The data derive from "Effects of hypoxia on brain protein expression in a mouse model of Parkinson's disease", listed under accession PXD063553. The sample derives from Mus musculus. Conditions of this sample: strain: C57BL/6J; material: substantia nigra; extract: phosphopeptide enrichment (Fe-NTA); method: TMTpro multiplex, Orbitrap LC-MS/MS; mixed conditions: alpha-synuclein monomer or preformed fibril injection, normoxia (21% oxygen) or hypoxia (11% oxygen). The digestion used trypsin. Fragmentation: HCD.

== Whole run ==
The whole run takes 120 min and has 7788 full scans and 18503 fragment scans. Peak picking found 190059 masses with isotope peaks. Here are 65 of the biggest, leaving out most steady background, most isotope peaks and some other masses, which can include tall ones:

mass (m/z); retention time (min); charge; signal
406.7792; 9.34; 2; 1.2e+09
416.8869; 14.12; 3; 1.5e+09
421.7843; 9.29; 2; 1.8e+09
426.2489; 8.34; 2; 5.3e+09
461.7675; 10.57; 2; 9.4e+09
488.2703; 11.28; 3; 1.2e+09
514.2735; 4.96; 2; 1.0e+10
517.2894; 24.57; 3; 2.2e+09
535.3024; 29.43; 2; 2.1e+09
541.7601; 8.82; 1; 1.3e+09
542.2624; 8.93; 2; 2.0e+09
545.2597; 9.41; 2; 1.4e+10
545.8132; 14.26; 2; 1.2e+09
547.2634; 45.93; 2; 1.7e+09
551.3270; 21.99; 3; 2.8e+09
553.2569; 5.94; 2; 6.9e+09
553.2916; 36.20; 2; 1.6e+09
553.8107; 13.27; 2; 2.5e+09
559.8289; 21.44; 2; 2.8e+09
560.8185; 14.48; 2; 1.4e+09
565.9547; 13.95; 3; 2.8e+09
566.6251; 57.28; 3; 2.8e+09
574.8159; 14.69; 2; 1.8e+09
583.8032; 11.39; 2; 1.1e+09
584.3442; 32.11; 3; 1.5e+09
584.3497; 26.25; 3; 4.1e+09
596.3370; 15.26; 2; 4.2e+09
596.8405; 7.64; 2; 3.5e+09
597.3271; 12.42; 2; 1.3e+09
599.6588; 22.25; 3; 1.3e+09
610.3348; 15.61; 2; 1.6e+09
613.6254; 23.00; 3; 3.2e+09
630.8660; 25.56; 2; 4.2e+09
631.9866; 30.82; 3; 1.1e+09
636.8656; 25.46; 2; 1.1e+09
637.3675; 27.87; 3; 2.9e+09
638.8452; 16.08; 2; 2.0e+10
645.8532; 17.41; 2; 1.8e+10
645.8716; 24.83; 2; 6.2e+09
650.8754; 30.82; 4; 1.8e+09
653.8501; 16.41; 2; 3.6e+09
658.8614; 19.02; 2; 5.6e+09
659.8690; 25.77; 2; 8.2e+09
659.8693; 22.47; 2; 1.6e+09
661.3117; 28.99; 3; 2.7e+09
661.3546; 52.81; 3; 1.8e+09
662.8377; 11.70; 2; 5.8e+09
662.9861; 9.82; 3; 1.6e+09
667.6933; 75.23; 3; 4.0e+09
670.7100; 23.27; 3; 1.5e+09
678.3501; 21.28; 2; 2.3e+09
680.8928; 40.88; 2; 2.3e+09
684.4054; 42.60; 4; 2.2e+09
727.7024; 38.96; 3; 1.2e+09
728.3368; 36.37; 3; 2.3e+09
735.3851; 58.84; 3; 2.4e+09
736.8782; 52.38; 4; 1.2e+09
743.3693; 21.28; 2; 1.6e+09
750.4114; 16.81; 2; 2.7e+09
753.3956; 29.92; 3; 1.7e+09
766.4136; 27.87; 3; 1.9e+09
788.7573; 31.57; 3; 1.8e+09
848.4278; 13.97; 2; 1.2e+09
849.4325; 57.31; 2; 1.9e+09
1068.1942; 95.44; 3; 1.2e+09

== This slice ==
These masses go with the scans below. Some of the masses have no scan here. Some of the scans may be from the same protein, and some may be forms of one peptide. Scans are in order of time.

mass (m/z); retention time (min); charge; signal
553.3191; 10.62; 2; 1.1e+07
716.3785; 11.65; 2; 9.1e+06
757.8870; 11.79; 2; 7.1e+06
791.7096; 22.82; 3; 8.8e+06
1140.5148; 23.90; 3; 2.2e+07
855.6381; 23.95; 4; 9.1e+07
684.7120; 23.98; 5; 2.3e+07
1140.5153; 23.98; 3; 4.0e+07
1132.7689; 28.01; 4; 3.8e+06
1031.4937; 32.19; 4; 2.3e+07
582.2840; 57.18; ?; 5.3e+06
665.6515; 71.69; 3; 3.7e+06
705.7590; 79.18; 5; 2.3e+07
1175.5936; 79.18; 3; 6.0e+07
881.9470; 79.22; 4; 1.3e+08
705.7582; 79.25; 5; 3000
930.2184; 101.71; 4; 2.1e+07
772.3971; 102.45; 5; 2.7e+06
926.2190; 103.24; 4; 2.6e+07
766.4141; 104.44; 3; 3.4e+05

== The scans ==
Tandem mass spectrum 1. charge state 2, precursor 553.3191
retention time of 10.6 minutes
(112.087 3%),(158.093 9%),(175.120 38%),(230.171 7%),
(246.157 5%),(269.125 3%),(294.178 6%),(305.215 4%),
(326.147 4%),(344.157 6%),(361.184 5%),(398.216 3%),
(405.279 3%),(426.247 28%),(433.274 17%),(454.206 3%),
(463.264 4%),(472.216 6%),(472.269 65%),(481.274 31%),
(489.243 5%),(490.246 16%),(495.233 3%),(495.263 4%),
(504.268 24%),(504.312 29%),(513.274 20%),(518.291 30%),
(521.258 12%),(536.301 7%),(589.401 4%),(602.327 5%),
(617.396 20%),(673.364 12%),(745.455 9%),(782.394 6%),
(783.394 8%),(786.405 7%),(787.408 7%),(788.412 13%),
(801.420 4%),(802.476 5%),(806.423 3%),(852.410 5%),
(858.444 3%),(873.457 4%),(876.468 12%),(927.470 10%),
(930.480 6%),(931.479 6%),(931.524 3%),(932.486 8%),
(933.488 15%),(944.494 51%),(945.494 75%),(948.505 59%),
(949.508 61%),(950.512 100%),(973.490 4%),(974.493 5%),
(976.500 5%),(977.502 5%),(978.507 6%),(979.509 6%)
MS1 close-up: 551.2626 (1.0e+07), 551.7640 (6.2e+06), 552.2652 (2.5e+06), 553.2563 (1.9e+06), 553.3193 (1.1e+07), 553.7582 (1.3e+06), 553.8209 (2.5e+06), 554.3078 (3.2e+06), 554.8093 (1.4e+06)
Interpreted peaks: imm R-NH3 (112.087), y1-NH3 (158.093), y1 (175.120), whole tag (305.215), y3-NH3 (344.157), y3 (361.184), a1 (405.279), b1 (433.274), y4-NH3 (472.216), y4 (489.243), b2 (504.312), a3 (589.401), y5 (602.327), b3 (617.396), y6 (673.364), b4 (745.455), b5 (802.476), b6 (931.524)
Assignment: (+304.21)-QALQGER
Confidence in the match: 99%
Protein: Neurofilament light polypeptide (Nefl, P08551)

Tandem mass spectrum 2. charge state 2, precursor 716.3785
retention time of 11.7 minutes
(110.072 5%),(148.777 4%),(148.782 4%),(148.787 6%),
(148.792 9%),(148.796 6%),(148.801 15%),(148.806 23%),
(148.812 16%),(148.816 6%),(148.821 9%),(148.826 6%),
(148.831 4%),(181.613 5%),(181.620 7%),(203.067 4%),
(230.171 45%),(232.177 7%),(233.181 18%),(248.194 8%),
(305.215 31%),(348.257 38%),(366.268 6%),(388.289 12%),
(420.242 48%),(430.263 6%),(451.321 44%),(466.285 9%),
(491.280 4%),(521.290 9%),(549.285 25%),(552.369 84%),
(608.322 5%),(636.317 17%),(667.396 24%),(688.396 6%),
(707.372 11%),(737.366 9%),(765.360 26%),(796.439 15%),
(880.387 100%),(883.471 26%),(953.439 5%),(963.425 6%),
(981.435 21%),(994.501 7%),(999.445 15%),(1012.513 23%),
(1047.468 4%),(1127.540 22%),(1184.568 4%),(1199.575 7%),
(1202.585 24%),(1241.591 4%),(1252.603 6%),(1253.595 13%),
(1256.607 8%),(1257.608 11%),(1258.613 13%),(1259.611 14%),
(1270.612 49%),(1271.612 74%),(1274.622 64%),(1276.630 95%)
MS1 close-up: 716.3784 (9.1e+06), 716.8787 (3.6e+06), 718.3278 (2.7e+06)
Interpreted peaks: whole tag (305.215), b1 (420.242), y1 (451.321), a2 (521.290), b2 (549.285), y2 (552.369), a3 (608.322), b3 (636.317), y3 (667.396), prec-H2O++ (707.372), a4 (737.366), b4 (765.360), y4 (796.439), b5 (880.387), y5 (883.471), a6 (953.439), b6-H2O (963.425), b6 (981.435), y6-H2O (994.501), y6 (1012.513)
Assignment: (+304.21)-DESEDTK(+304.21)
Confidence in the match: 99%
Protein: Neurofilament light polypeptide (Nefl, P08551)

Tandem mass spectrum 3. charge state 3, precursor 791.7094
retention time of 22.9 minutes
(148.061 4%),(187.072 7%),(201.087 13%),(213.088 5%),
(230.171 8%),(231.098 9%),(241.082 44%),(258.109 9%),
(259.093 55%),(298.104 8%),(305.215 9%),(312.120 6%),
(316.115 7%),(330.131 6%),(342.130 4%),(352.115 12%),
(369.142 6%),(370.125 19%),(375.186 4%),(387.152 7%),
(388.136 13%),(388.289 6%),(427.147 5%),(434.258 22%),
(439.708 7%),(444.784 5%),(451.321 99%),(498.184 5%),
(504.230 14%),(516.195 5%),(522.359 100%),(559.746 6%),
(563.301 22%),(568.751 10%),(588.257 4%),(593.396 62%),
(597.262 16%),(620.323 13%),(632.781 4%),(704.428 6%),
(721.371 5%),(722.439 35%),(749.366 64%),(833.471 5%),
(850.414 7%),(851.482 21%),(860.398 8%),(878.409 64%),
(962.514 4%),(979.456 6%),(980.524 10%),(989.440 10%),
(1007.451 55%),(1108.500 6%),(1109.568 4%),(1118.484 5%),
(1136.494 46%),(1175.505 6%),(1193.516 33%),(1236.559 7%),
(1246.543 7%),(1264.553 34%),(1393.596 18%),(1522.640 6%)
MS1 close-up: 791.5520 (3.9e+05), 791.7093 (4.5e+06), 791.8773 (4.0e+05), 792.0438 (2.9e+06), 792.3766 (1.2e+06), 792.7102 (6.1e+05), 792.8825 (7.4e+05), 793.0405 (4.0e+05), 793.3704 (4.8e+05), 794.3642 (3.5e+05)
Interpreted peaks: internal EG (187.072), internal AE (201.087), internal EE-CO (231.098), internal EE-H2O (241.082), internal EGA (258.109), internal EE (259.093), internal EGE-H2O (298.104), whole tag (305.215), internal AEE-H2O (312.120), internal EGE (316.115), internal AEE (330.131), internal EEE-H2O (370.125), internal EEGA (387.152), internal EEE (388.136), b1 (434.258), y1 (451.321), y2 (522.359), b2 (563.301), y3 (593.396), b3 (620.323), y4-H2O (704.428), a4 (721.371), y4 (722.439), b4 (749.366), y5-H2O (833.471), a5 (850.414), y5 (851.482), b5-H2O (860.398), b5 (878.409), y6-H2O (962.514), a6 (979.456), y6 (980.524), b6-H2O (989.440), b6 (1007.451), a7 (1108.500), y7 (1109.568), b7-H2O (1118.484), b7 (1136.494), b8-H2O (1175.505), b8 (1193.516), a9 (1236.559), b9-H2O (1246.543), b9 (1264.553), b10 (1393.596), b11 (1522.640)
Assignment: (+304.21)-EEGEEEEGAEEEEAAK(+304.21)
Confidence in the match: 99%
Protein: Neurofilament light polypeptide (Nefl, P08551)

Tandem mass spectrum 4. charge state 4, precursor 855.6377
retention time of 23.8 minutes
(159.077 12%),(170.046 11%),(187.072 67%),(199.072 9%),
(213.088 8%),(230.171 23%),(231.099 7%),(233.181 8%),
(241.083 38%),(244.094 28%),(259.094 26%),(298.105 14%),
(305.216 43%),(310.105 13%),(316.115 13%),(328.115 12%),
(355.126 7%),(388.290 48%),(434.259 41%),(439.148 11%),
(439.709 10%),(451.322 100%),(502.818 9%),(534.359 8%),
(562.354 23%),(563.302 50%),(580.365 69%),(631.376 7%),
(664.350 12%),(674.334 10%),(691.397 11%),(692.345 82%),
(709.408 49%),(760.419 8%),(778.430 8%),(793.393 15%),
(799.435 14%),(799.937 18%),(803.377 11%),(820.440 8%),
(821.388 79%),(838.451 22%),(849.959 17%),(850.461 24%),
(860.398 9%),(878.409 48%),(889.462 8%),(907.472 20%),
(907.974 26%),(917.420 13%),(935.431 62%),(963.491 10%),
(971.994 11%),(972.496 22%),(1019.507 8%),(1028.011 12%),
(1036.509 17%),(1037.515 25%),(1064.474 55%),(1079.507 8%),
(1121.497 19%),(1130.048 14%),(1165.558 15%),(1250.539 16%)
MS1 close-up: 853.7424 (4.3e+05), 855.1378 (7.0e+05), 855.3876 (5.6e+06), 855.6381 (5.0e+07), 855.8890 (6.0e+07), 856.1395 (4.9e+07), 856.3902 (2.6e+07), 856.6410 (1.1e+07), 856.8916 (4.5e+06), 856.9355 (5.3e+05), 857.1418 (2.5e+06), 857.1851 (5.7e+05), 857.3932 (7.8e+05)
Interpreted peaks: internal EG-CO (159.077), internal EG (187.072), internal EE-CO (231.099), internal EE-H2O (241.083), internal EGG (244.094), internal EE (259.094), internal EEG-H2O (298.105), whole tag (305.216), internal EEG (316.115), b1 (434.259), y1 (451.322), internal TK(+304.21) (534.359), y2-H2O (562.354), b2 (563.302), y2 (580.365), a3 (664.350), b3-H2O (674.334), y3-H2O (691.397), b3 (692.345), y3 (709.408), internal EDTK(+304.21) (778.430), a4 (793.393), y8-H3PO4++ (799.435), y8-H3PO4++ isotope (799.937), b4-H2O (803.377), y4-H2O (820.440), b4 (821.388), y4 (838.451), y9-H3PO4++ (849.959), y9-H3PO4++ isotope (850.461), b5-H2O (860.398), b5 (878.409), y10-H3PO4++ (907.472), y10-H3PO4++ isotope (907.974), b6-H2O (917.420), b6 (935.431), y11-H3PO4++ (971.994), y11-H3PO4++ isotope (972.496), y6-H3PO4 (1036.509), b7 (1064.474), b8 (1121.497), y7-H3PO4 (1165.558), b9 (1250.539)
Assignment: (+304.21)-EEEEGGEGEEEDTK(+304.21)ES(+79.97)EEEEK(+304.21)
Confidence in the match: 99%
Protein: Neurofilament light polypeptide (Nefl, P08551)

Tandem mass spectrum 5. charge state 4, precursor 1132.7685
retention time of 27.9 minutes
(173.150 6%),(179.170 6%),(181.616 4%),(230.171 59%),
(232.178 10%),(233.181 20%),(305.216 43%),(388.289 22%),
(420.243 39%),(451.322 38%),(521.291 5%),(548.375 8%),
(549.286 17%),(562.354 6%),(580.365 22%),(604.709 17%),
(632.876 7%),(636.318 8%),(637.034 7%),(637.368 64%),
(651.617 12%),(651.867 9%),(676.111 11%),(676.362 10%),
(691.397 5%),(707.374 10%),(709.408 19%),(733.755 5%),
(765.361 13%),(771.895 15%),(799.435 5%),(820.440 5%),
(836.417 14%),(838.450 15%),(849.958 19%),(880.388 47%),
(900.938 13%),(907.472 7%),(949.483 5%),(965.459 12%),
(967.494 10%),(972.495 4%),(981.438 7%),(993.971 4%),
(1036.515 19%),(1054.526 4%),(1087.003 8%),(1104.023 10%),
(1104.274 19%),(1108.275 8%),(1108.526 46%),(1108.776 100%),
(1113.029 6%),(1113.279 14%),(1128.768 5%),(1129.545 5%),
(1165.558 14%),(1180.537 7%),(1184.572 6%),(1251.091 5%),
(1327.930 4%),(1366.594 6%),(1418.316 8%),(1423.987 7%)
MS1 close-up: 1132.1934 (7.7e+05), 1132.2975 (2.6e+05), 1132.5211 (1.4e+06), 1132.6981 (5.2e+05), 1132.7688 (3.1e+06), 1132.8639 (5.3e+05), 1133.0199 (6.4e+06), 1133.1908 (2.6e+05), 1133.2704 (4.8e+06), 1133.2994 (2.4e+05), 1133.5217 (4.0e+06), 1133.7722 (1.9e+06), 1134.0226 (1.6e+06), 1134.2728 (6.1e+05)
Relative to scan 4, the neutral mass is about 1108.52 Da heavier. Recurring here: that scan's y1, y2, y3 and y4.
Interpreted peaks: whole tag (305.216), b1 (420.243), y1 (451.322), a2 (521.291), b2 (549.286), y2-H2O (562.354), y2 (580.365), b3 (636.318), y3-H2O (691.397), b7++ (707.374), y3 (709.408), b4 (765.361), b8++ (771.895), y8-H3PO4++ (799.435), y4-H2O (820.440), b9++ (836.417), y4 (838.450), y9-H3PO4++ (849.958), b5 (880.388), b10++ (900.938), y10-H3PO4++ (907.472), y5-H2O (949.483), b11++ (965.459), y5 (967.494), b6 (981.438), b12++ (993.971), y6-H3PO4 (1036.515), b14++ (1087.003), prec-H3PO4++++ (1108.275), y14-H3PO4++ (1129.545), y7-H3PO4 (1165.558), y17-H3PO4++ (1251.091), b19++ (1366.594)
Assignment: (+304.21)-DESEDTK(+304.21)EEEEGGEGEEEDTK(+304.21)ES(+79.97)EEEEK(+304.21)
Confidence in the match: 90%
Alternative assignments: (+304.21)-DESEDTK(+304.21)EEEEGGEGEEEDT(+79.97)K(+304.21)ESEEEEK(+304.21), 5%
Localization is not certain.
Protein: Neurofilament light polypeptide (Nefl, P08551)

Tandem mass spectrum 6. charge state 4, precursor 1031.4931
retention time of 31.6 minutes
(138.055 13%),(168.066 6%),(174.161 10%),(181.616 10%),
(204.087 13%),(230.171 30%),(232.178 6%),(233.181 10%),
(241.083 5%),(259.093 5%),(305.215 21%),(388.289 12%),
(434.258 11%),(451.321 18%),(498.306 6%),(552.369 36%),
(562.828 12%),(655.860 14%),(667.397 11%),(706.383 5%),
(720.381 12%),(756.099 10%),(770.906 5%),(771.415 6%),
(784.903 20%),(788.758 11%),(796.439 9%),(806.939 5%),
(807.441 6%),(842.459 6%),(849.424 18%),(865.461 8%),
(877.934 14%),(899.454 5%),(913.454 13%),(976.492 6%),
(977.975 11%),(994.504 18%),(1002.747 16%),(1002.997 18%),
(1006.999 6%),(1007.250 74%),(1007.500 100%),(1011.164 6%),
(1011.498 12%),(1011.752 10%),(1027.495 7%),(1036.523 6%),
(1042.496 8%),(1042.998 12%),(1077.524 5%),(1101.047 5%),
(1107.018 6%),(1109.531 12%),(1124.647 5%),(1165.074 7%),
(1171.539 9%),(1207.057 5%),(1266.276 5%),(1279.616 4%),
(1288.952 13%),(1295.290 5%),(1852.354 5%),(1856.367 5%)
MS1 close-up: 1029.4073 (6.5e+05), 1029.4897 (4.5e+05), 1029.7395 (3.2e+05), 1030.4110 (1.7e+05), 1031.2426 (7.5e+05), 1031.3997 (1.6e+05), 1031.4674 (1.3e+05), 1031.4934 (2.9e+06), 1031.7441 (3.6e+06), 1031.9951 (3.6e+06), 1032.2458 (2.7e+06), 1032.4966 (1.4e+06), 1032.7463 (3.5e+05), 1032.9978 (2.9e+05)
Against scan 2, this peptide measures about 2691.20 Da heavier. Recurring here: scan 2's y1, y2, y3 and y4.
Interpreted peaks: whole tag (305.215), b1 (434.258), y1 (451.321), b3++ (498.306), y2 (552.369), b4++ (562.828), b6++ (655.860), y3 (667.397), b7++ (720.381), y8-H3PO4++ (771.415), b8++ (784.903), y4 (796.439), y9-H3PO4++ (806.939), y9-H3PO4++ isotope (807.441), y10-H3PO4++ (842.459), b9++ (849.424), y5-H3PO4 (865.461), b10++ (877.934), b11++ (913.454), b12++ (977.975), y6-H3PO4 (994.504), prec-H3PO4++++ (1006.999), b19+++ (1011.164), b19+++ isotope (1011.498), b13++ (1042.496), b13++ isotope (1042.998), b14++ (1107.018), y7-H3PO4 (1109.531), b4 (1124.647), b15++ (1171.539), b16++ (1207.057)
Assignment: (+304.21)-EK(+304.21)EEGEEEEGAEEEEAAK(+304.21)DES(+79.97)EDTK(+304.21)
Confidence in the match: 99%
Protein: Neurofilament light polypeptide (Nefl, P08551)

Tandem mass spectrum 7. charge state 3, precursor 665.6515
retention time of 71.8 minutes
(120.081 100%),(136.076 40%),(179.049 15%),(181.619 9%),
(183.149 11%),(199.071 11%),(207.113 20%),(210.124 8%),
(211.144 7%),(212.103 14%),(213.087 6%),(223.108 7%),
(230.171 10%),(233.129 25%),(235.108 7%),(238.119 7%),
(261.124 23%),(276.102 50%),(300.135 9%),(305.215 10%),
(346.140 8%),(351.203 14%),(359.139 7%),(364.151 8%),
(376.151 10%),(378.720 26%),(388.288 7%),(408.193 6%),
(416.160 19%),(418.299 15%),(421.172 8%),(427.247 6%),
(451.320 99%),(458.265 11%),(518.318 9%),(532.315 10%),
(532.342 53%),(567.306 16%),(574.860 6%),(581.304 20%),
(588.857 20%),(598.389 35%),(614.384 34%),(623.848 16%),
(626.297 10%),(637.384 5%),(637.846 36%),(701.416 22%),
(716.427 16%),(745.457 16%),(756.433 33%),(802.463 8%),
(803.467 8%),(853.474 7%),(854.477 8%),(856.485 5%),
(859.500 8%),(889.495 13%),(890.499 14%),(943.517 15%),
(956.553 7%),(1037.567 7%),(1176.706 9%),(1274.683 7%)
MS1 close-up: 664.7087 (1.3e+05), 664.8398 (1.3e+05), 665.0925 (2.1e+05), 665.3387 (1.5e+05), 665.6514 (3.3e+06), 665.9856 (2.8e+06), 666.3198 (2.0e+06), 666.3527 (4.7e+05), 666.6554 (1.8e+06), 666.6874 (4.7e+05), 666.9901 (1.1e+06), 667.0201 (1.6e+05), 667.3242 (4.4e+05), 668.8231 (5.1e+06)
Interpreted peaks: imm F (120.081), imm Y (136.076), b2-H2O (199.071), whole tag (305.215), b3-H2O (346.140), b3 (364.151), internal YDP (376.151), internal PYF (408.193), b4 (421.172), y1 (451.320), y2 (614.384), y3 (701.416), y4 (802.463), y4 isotope (803.467), y5 (889.495), y5 isotope (890.499)
Assignment: (+42.01)-SSFGYDPYFSTSYK(+304.21)
Confidence in the match: 99%
Protein: Neurofilament light polypeptide (Nefl, P08551)

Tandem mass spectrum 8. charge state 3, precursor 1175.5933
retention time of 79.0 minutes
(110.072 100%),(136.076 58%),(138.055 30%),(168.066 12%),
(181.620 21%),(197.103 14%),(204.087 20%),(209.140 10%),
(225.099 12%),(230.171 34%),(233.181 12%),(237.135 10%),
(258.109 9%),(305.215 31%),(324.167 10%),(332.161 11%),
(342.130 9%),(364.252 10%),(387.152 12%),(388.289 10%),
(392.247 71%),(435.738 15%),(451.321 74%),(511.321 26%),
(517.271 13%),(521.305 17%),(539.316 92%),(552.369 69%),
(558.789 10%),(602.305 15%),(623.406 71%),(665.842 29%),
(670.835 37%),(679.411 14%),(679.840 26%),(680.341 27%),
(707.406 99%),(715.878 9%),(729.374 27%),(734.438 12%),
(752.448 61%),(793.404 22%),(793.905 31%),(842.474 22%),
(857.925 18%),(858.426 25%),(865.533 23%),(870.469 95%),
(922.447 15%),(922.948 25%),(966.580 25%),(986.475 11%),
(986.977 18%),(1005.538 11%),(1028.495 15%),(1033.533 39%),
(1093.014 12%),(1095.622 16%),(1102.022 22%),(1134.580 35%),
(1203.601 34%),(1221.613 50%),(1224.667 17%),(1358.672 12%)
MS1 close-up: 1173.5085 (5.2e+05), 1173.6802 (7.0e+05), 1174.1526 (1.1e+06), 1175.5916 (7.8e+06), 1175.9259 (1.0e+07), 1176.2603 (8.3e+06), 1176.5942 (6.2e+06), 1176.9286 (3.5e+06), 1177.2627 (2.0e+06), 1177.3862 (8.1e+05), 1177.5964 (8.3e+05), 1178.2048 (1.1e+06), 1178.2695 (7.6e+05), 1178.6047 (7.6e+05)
Interpreted peaks: imm H (110.072), imm Y (136.076), internal SH-CO (197.103), internal HV-CO (209.140), internal SH (225.099), internal HV (237.135), internal QE (258.109), whole tag (305.215), internal SHV (324.167), internal PAY (332.161), a1 (364.252), internal QEE (387.152), b1 (392.247), y1 (451.321), a2 (511.321), b2-H2O (521.305), b2 (539.316), y2 (552.369), y3 (623.406), b9-H2O++ (670.835), a4 (679.411), b9++ (679.840), b9++ isotope (680.341), b4 (707.406), b10++ (729.374), y4-H2O (734.438), y4 (752.448), b11++ (793.404), b11++ isotope (793.905), a5 (842.474), b12++ (857.925), b12++ isotope (858.426), y5 (865.533), b5 (870.469), b13++ (922.447), b13++ isotope (922.948), y6 (966.580), b14++ (986.475), b14++ isotope (986.977), a6 (1005.538), b15-NH3++ (1028.495), b6 (1033.533), b16-NH3++ (1093.014), y7 (1095.622), b7 (1134.580), b8-H2O (1203.601), b8 (1221.613), y8 (1224.667), b9 (1358.672)
Assignment: (+304.21)-SFPAYYTSHVQEEQTEVEETIEATK(+304.21)
Confidence in the match: 99%
Protein: Neurofilament light polypeptide (Nefl, P08551)

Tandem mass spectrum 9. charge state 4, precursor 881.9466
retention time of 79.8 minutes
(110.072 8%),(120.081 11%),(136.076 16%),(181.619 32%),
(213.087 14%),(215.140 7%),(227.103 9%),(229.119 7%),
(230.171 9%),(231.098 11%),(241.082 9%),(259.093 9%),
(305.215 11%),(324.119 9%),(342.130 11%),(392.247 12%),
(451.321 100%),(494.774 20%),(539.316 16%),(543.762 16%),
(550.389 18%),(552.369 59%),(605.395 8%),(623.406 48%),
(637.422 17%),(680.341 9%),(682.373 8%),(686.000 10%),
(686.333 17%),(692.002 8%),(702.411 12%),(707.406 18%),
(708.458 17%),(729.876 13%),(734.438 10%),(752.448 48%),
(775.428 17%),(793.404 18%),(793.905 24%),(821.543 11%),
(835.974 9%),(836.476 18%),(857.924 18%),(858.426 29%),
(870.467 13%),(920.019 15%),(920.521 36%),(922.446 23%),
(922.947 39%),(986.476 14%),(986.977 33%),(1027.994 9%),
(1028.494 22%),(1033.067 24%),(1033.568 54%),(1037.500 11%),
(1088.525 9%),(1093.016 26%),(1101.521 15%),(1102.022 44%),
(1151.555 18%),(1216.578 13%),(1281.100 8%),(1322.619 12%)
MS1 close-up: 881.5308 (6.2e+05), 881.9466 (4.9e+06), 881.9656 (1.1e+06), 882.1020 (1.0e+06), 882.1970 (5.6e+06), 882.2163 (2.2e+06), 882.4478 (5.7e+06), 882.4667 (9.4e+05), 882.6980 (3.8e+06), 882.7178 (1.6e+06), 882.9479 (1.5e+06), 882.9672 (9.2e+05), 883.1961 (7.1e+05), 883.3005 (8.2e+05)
The same neutral mass as scan 8, at another charge. Shared peaks include that scan's b11++, b12++, b13++, b14++, y1, y2, y3 and y4.
Interpreted peaks: imm H (110.072), imm F (120.081), imm Y (136.076), internal TE-H2O (213.087), internal TI (215.140), internal EV (229.119), internal TE (231.098), internal EE-H2O (241.082), internal EE (259.093), whole tag (305.215), b1 (392.247), y1 (451.321), b2 (539.316), y2 (552.369), y3-H2O (605.395), y3 (623.406), b4 (707.406), y4-H2O (734.438), y4 (752.448), b11++ (793.404), b11++ isotope (793.905), b12++ (857.924), b12++ isotope (858.426), b5 (870.467), b13++ (922.446), b13++ isotope (922.947), b14++ (986.476), b15-H2O++ (1027.994), b15-NH3++ (1028.494), b16-NH3++ (1093.016), b16++ (1101.521)
Assignment: (+304.21)-SFPAYYTSHVQEEQTEVEETIEATK(+304.21)
Confidence in the match: 99%
Protein: Neurofilament light polypeptide (Nefl, P08551)

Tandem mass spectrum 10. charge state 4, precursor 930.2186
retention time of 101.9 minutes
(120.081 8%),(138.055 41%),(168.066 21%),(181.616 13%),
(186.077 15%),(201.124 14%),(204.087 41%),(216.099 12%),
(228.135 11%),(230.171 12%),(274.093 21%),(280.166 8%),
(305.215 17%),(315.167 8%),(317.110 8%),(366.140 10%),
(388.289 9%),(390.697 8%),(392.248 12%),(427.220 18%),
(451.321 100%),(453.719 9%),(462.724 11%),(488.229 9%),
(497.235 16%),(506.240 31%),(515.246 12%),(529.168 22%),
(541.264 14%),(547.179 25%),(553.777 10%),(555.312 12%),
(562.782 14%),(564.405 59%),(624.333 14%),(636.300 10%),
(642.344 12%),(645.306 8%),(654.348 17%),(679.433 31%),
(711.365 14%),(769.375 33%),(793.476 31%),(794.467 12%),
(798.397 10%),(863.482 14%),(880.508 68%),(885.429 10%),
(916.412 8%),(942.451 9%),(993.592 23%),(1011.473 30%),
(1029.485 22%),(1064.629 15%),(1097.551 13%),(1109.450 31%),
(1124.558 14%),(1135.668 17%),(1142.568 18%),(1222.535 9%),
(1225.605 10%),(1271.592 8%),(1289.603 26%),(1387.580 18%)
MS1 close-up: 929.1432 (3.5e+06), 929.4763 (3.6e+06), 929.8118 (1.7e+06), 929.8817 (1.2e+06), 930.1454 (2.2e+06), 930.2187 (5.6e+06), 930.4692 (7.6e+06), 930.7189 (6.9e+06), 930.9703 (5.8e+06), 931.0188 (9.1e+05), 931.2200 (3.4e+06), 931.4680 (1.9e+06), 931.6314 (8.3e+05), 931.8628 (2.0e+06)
Interpreted peaks: internal SL (201.124), internal SQ (216.099), internal NL (228.135), whole tag (305.215), internal SQV (315.167), internal SND (317.110), b1 (392.248), internal PSLE (427.220), y1 (451.321), internal PSLEN (541.264), b2 (555.312), y2 (564.405), b3-H2O (624.333), b3 (642.344), internal PSLENL (654.348), y3 (679.433), b4-H3PO4 (711.365), y4 (793.476), b5-H3PO4 (798.397), y5-NH3 (863.482), y5 (880.508), b6-H3PO4 (885.429), b7-H3PO4 (942.451), y6 (993.592), b8-H3PO4 (1029.485), y7 (1064.629), b8-H2O (1109.450), y8 (1135.668), b9-H3PO4 (1142.568), b9-H2O (1222.535), b10-H3PO4 (1289.603), b10 (1387.580)
Assignment: (+304.21)-SYSS(+79.97)SSGSLM(+15.99)PSLENLDLSQVAAISNDLK(+304.21)
Confidence in the match: 40%
Alternative assignments: (+304.21)-SYSSS(+79.97)SGSLM(+15.99)PSLENLDLSQVAAISNDLK(+304.21), 30%; (+304.21)-SYSSSS(+79.97)GSLM(+15.99)PSLENLDLSQVAAISNDLK(+304.21), 20%
Localization is not certain.
Protein: Neurofilament light polypeptide (Nefl, P08551)

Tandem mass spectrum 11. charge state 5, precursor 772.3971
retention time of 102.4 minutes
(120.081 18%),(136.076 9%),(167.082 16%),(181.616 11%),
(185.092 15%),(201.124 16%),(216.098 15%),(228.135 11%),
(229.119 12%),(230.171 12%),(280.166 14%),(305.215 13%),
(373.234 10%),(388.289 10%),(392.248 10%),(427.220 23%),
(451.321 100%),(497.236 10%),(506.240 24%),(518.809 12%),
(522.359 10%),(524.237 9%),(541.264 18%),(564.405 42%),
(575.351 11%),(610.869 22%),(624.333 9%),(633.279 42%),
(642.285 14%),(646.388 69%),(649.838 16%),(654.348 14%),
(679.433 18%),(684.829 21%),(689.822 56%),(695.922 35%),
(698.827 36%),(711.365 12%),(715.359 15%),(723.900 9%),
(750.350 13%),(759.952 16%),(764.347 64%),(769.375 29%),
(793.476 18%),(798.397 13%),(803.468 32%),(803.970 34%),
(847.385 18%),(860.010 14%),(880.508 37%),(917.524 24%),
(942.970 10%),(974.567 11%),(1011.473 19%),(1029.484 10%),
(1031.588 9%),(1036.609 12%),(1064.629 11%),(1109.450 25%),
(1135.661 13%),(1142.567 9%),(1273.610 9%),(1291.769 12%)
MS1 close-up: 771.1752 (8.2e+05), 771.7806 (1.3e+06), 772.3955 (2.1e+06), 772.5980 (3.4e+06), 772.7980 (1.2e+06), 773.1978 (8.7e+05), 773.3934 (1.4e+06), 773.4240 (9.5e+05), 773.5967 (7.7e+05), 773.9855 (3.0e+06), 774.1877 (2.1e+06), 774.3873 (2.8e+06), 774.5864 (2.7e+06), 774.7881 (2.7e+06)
Interpreted peaks: imm Y (136.076), whole tag (305.215), internal PSLE (427.220), y1 (451.321), internal PSLEN (541.264), y2 (564.405), b9-H2O++ (633.279), b9++ (642.285), b10-H3PO4++ (649.838), internal PSLENL (654.348), y3 (679.433), b10-H2O++ (689.822), b10++ (698.827), b11-H3PO4++ (715.359), b11++ (764.347), y4 (793.476), b13-H2O++ (847.385), y5 (880.508), y7 (1064.629), y8 (1135.661)
Assignment: (+304.21)-RSYSSSS(+79.97)GSLMPSLENLDLSQVAAISNDLK(+304.21)
Confidence in the match: 25%
Alternative assignments: (+304.21)-RSYSSSSGS(+79.97)LMPSLENLDLSQVAAISNDLK(+304.21), 20%; (+304.21)-RSYSSS(+79.97)SGSLMPSLENLDLSQVAAISNDLK(+304.21), 20%; (+304.21)-RSYSS(+79.97)SSGSLMPSLENLDLSQVAAISNDLK(+304.21), 15%
Localization is not certain.
Protein: Neurofilament light polypeptide (Nefl, P08551), if the peptide is right

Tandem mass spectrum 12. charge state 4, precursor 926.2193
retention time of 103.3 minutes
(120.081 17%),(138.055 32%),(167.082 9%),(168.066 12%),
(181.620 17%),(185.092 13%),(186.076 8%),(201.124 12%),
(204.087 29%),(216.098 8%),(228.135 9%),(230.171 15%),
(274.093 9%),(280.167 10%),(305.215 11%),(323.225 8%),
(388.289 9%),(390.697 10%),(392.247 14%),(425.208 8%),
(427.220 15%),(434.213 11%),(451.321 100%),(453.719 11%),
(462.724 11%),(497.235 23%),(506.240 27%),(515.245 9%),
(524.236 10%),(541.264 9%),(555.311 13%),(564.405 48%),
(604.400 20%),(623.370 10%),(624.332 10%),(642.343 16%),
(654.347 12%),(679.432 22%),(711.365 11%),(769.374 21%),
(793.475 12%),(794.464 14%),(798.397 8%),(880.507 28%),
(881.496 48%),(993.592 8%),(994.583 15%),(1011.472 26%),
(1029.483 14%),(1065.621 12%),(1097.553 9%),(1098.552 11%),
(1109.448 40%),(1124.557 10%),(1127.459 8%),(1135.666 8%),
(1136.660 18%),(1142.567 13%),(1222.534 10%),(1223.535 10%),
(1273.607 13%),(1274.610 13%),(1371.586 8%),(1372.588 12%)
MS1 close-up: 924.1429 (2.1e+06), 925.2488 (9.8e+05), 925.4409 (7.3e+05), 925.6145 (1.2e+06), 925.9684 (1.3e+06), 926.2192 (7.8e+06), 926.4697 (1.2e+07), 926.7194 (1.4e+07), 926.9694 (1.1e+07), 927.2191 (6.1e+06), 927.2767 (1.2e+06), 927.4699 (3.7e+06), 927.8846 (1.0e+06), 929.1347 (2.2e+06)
Interpreted peaks: whole tag (305.215), b1 (392.247), internal PSLE (427.220), y1 (451.321), internal PSLEN (541.264), b2 (555.311), y2 (564.405), b3-H2O (624.332), b3 (642.343), internal PSLENL (654.347), y3 (679.432), b4-H3PO4 (711.365), y4 (793.475), b5-H3PO4 (798.397), y5 (880.507), y6 (993.592), b8-H3PO4 (1029.483), b8-H2O (1109.448), b8 (1127.459), y8 (1135.666), b9-H3PO4 (1142.567), b9-H2O (1222.534), b9-H2O isotope (1223.535), b10-H3PO4 (1273.607), b10-H3PO4 isotope (1274.610), b10 (1371.586), b10 isotope (1372.588)
Assignment: (+304.21)-SYSS(+79.97)SSGSLMPSLENLDLSQVAAISNDLK(+304.21)
Confidence in the match: 40%
Alternative assignments: (+304.21)-SYSSS(+79.97)SGSLMPSLENLDLSQVAAISNDLK(+304.21), 30%; (+304.21)-SYSSSS(+79.97)GSLMPSLENLDLSQVAAISNDLK(+304.21), 25%
Localization is not certain.
Protein: Neurofilament light polypeptide (Nefl, P08551)

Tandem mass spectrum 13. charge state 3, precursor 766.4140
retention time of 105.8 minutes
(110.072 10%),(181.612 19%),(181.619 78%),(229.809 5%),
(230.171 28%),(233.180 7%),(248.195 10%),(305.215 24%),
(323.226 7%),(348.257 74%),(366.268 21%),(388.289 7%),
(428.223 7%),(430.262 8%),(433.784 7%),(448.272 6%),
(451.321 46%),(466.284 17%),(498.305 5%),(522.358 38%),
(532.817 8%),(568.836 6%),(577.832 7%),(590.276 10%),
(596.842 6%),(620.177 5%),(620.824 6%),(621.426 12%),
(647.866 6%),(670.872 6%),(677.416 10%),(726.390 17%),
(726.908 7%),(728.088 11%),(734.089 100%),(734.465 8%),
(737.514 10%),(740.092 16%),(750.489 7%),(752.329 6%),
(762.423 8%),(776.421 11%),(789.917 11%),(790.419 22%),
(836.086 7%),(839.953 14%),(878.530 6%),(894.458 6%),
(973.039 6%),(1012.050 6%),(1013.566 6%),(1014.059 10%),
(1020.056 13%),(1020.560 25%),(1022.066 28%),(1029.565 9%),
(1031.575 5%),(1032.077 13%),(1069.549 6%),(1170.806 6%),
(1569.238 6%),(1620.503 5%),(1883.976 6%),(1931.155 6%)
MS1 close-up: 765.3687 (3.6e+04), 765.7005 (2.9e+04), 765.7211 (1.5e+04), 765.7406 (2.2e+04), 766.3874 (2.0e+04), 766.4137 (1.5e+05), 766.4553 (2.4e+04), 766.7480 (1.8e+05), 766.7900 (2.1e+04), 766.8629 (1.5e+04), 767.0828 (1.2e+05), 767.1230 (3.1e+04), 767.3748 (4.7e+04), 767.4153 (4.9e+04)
Interpreted peaks: whole tag (305.215), b2++ (433.784), y1 (451.321), b3++ (498.305), y2 (522.358), b4-H3PO4++ (532.817), b6-H3PO4++ (596.842), y3 (621.426), b1 (737.514), b9-H3PO4++ (789.917), y5 (878.530)
Assignment: (+304.21)-K(+304.21)EES(+79.97)AGEEQVAK(+304.21)
Confidence in the match: 99%
Protein: Neurofilament light polypeptide (Nefl, P08551)

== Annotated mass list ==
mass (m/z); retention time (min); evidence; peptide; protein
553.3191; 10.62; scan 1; (+304.21)-QALQGER; Nefl
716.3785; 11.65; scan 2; (+304.21)-DESEDTK(+304.21); Nefl
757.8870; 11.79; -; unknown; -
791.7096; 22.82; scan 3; (+304.21)-EEGEEEEGAEEEEAAK(+304.21); Nefl
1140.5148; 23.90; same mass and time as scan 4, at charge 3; (+304.21)-EEEEGGEGEEEDTK(+304.21)ES(+79.97)EEEEK(+304.21); Nefl
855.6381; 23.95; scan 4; (+304.21)-EEEEGGEGEEEDTK(+304.21)ES(+79.97)EEEEK(+304.21); Nefl
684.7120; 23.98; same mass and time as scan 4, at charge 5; (+304.21)-EEEEGGEGEEEDTK(+304.21)ES(+79.97)EEEEK(+304.21); Nefl
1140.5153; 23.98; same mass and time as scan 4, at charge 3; (+304.21)-EEEEGGEGEEEDTK(+304.21)ES(+79.97)EEEEK(+304.21); Nefl
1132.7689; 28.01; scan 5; (+304.21)-DESEDTK(+304.21)EEEEGGEGEEEDTK(+304.21)ES(+79.97)EEEEK(+304.21) (site uncertain); Nefl
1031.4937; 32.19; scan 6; (+304.21)-EK(+304.21)EEGEEEEGAEEEEAAK(+304.21)DES(+79.97)EDTK(+304.21); Nefl
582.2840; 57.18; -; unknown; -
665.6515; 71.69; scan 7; (+42.01)-SSFGYDPYFSTSYK(+304.21); Nefl
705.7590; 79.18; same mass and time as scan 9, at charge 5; (+304.21)-SFPAYYTSHVQEEQTEVEETIEATK(+304.21); Nefl
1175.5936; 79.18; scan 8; (+304.21)-SFPAYYTSHVQEEQTEVEETIEATK(+304.21); Nefl
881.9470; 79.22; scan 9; (+304.21)-SFPAYYTSHVQEEQTEVEETIEATK(+304.21); Nefl
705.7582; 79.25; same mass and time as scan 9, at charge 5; (+304.21)-SFPAYYTSHVQEEQTEVEETIEATK(+304.21); Nefl
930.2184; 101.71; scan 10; (+304.21)-SYSS(+79.97)SSGSLM(+15.99)PSLENLDLSQVAAISNDLK(+304.21) (site uncertain); Nefl
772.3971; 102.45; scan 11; (+304.21)-RSYSSSS(+79.97)GSLMPSLENLDLSQVAAISNDLK(+304.21) (only a guess); Nefl, if the peptide is right
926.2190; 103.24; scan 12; (+304.21)-SYSS(+79.97)SSGSLMPSLENLDLSQVAAISNDLK(+304.21) (site uncertain); Nefl
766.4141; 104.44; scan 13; (+304.21)-K(+304.21)EES(+79.97)AGEEQVAK(+304.21); Nefl

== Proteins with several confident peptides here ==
- Scans 1, 2, 3, 4, 5, 6, 7, 8, 9, 10, 12 and 13: 10 peptides of Neurofilament light polypeptide (Nefl, P08551). These scans cover residues 2-15, 56-84, 158-164, 439-463 and 483-540 of its 543 residues. Scan 11 may belong here too.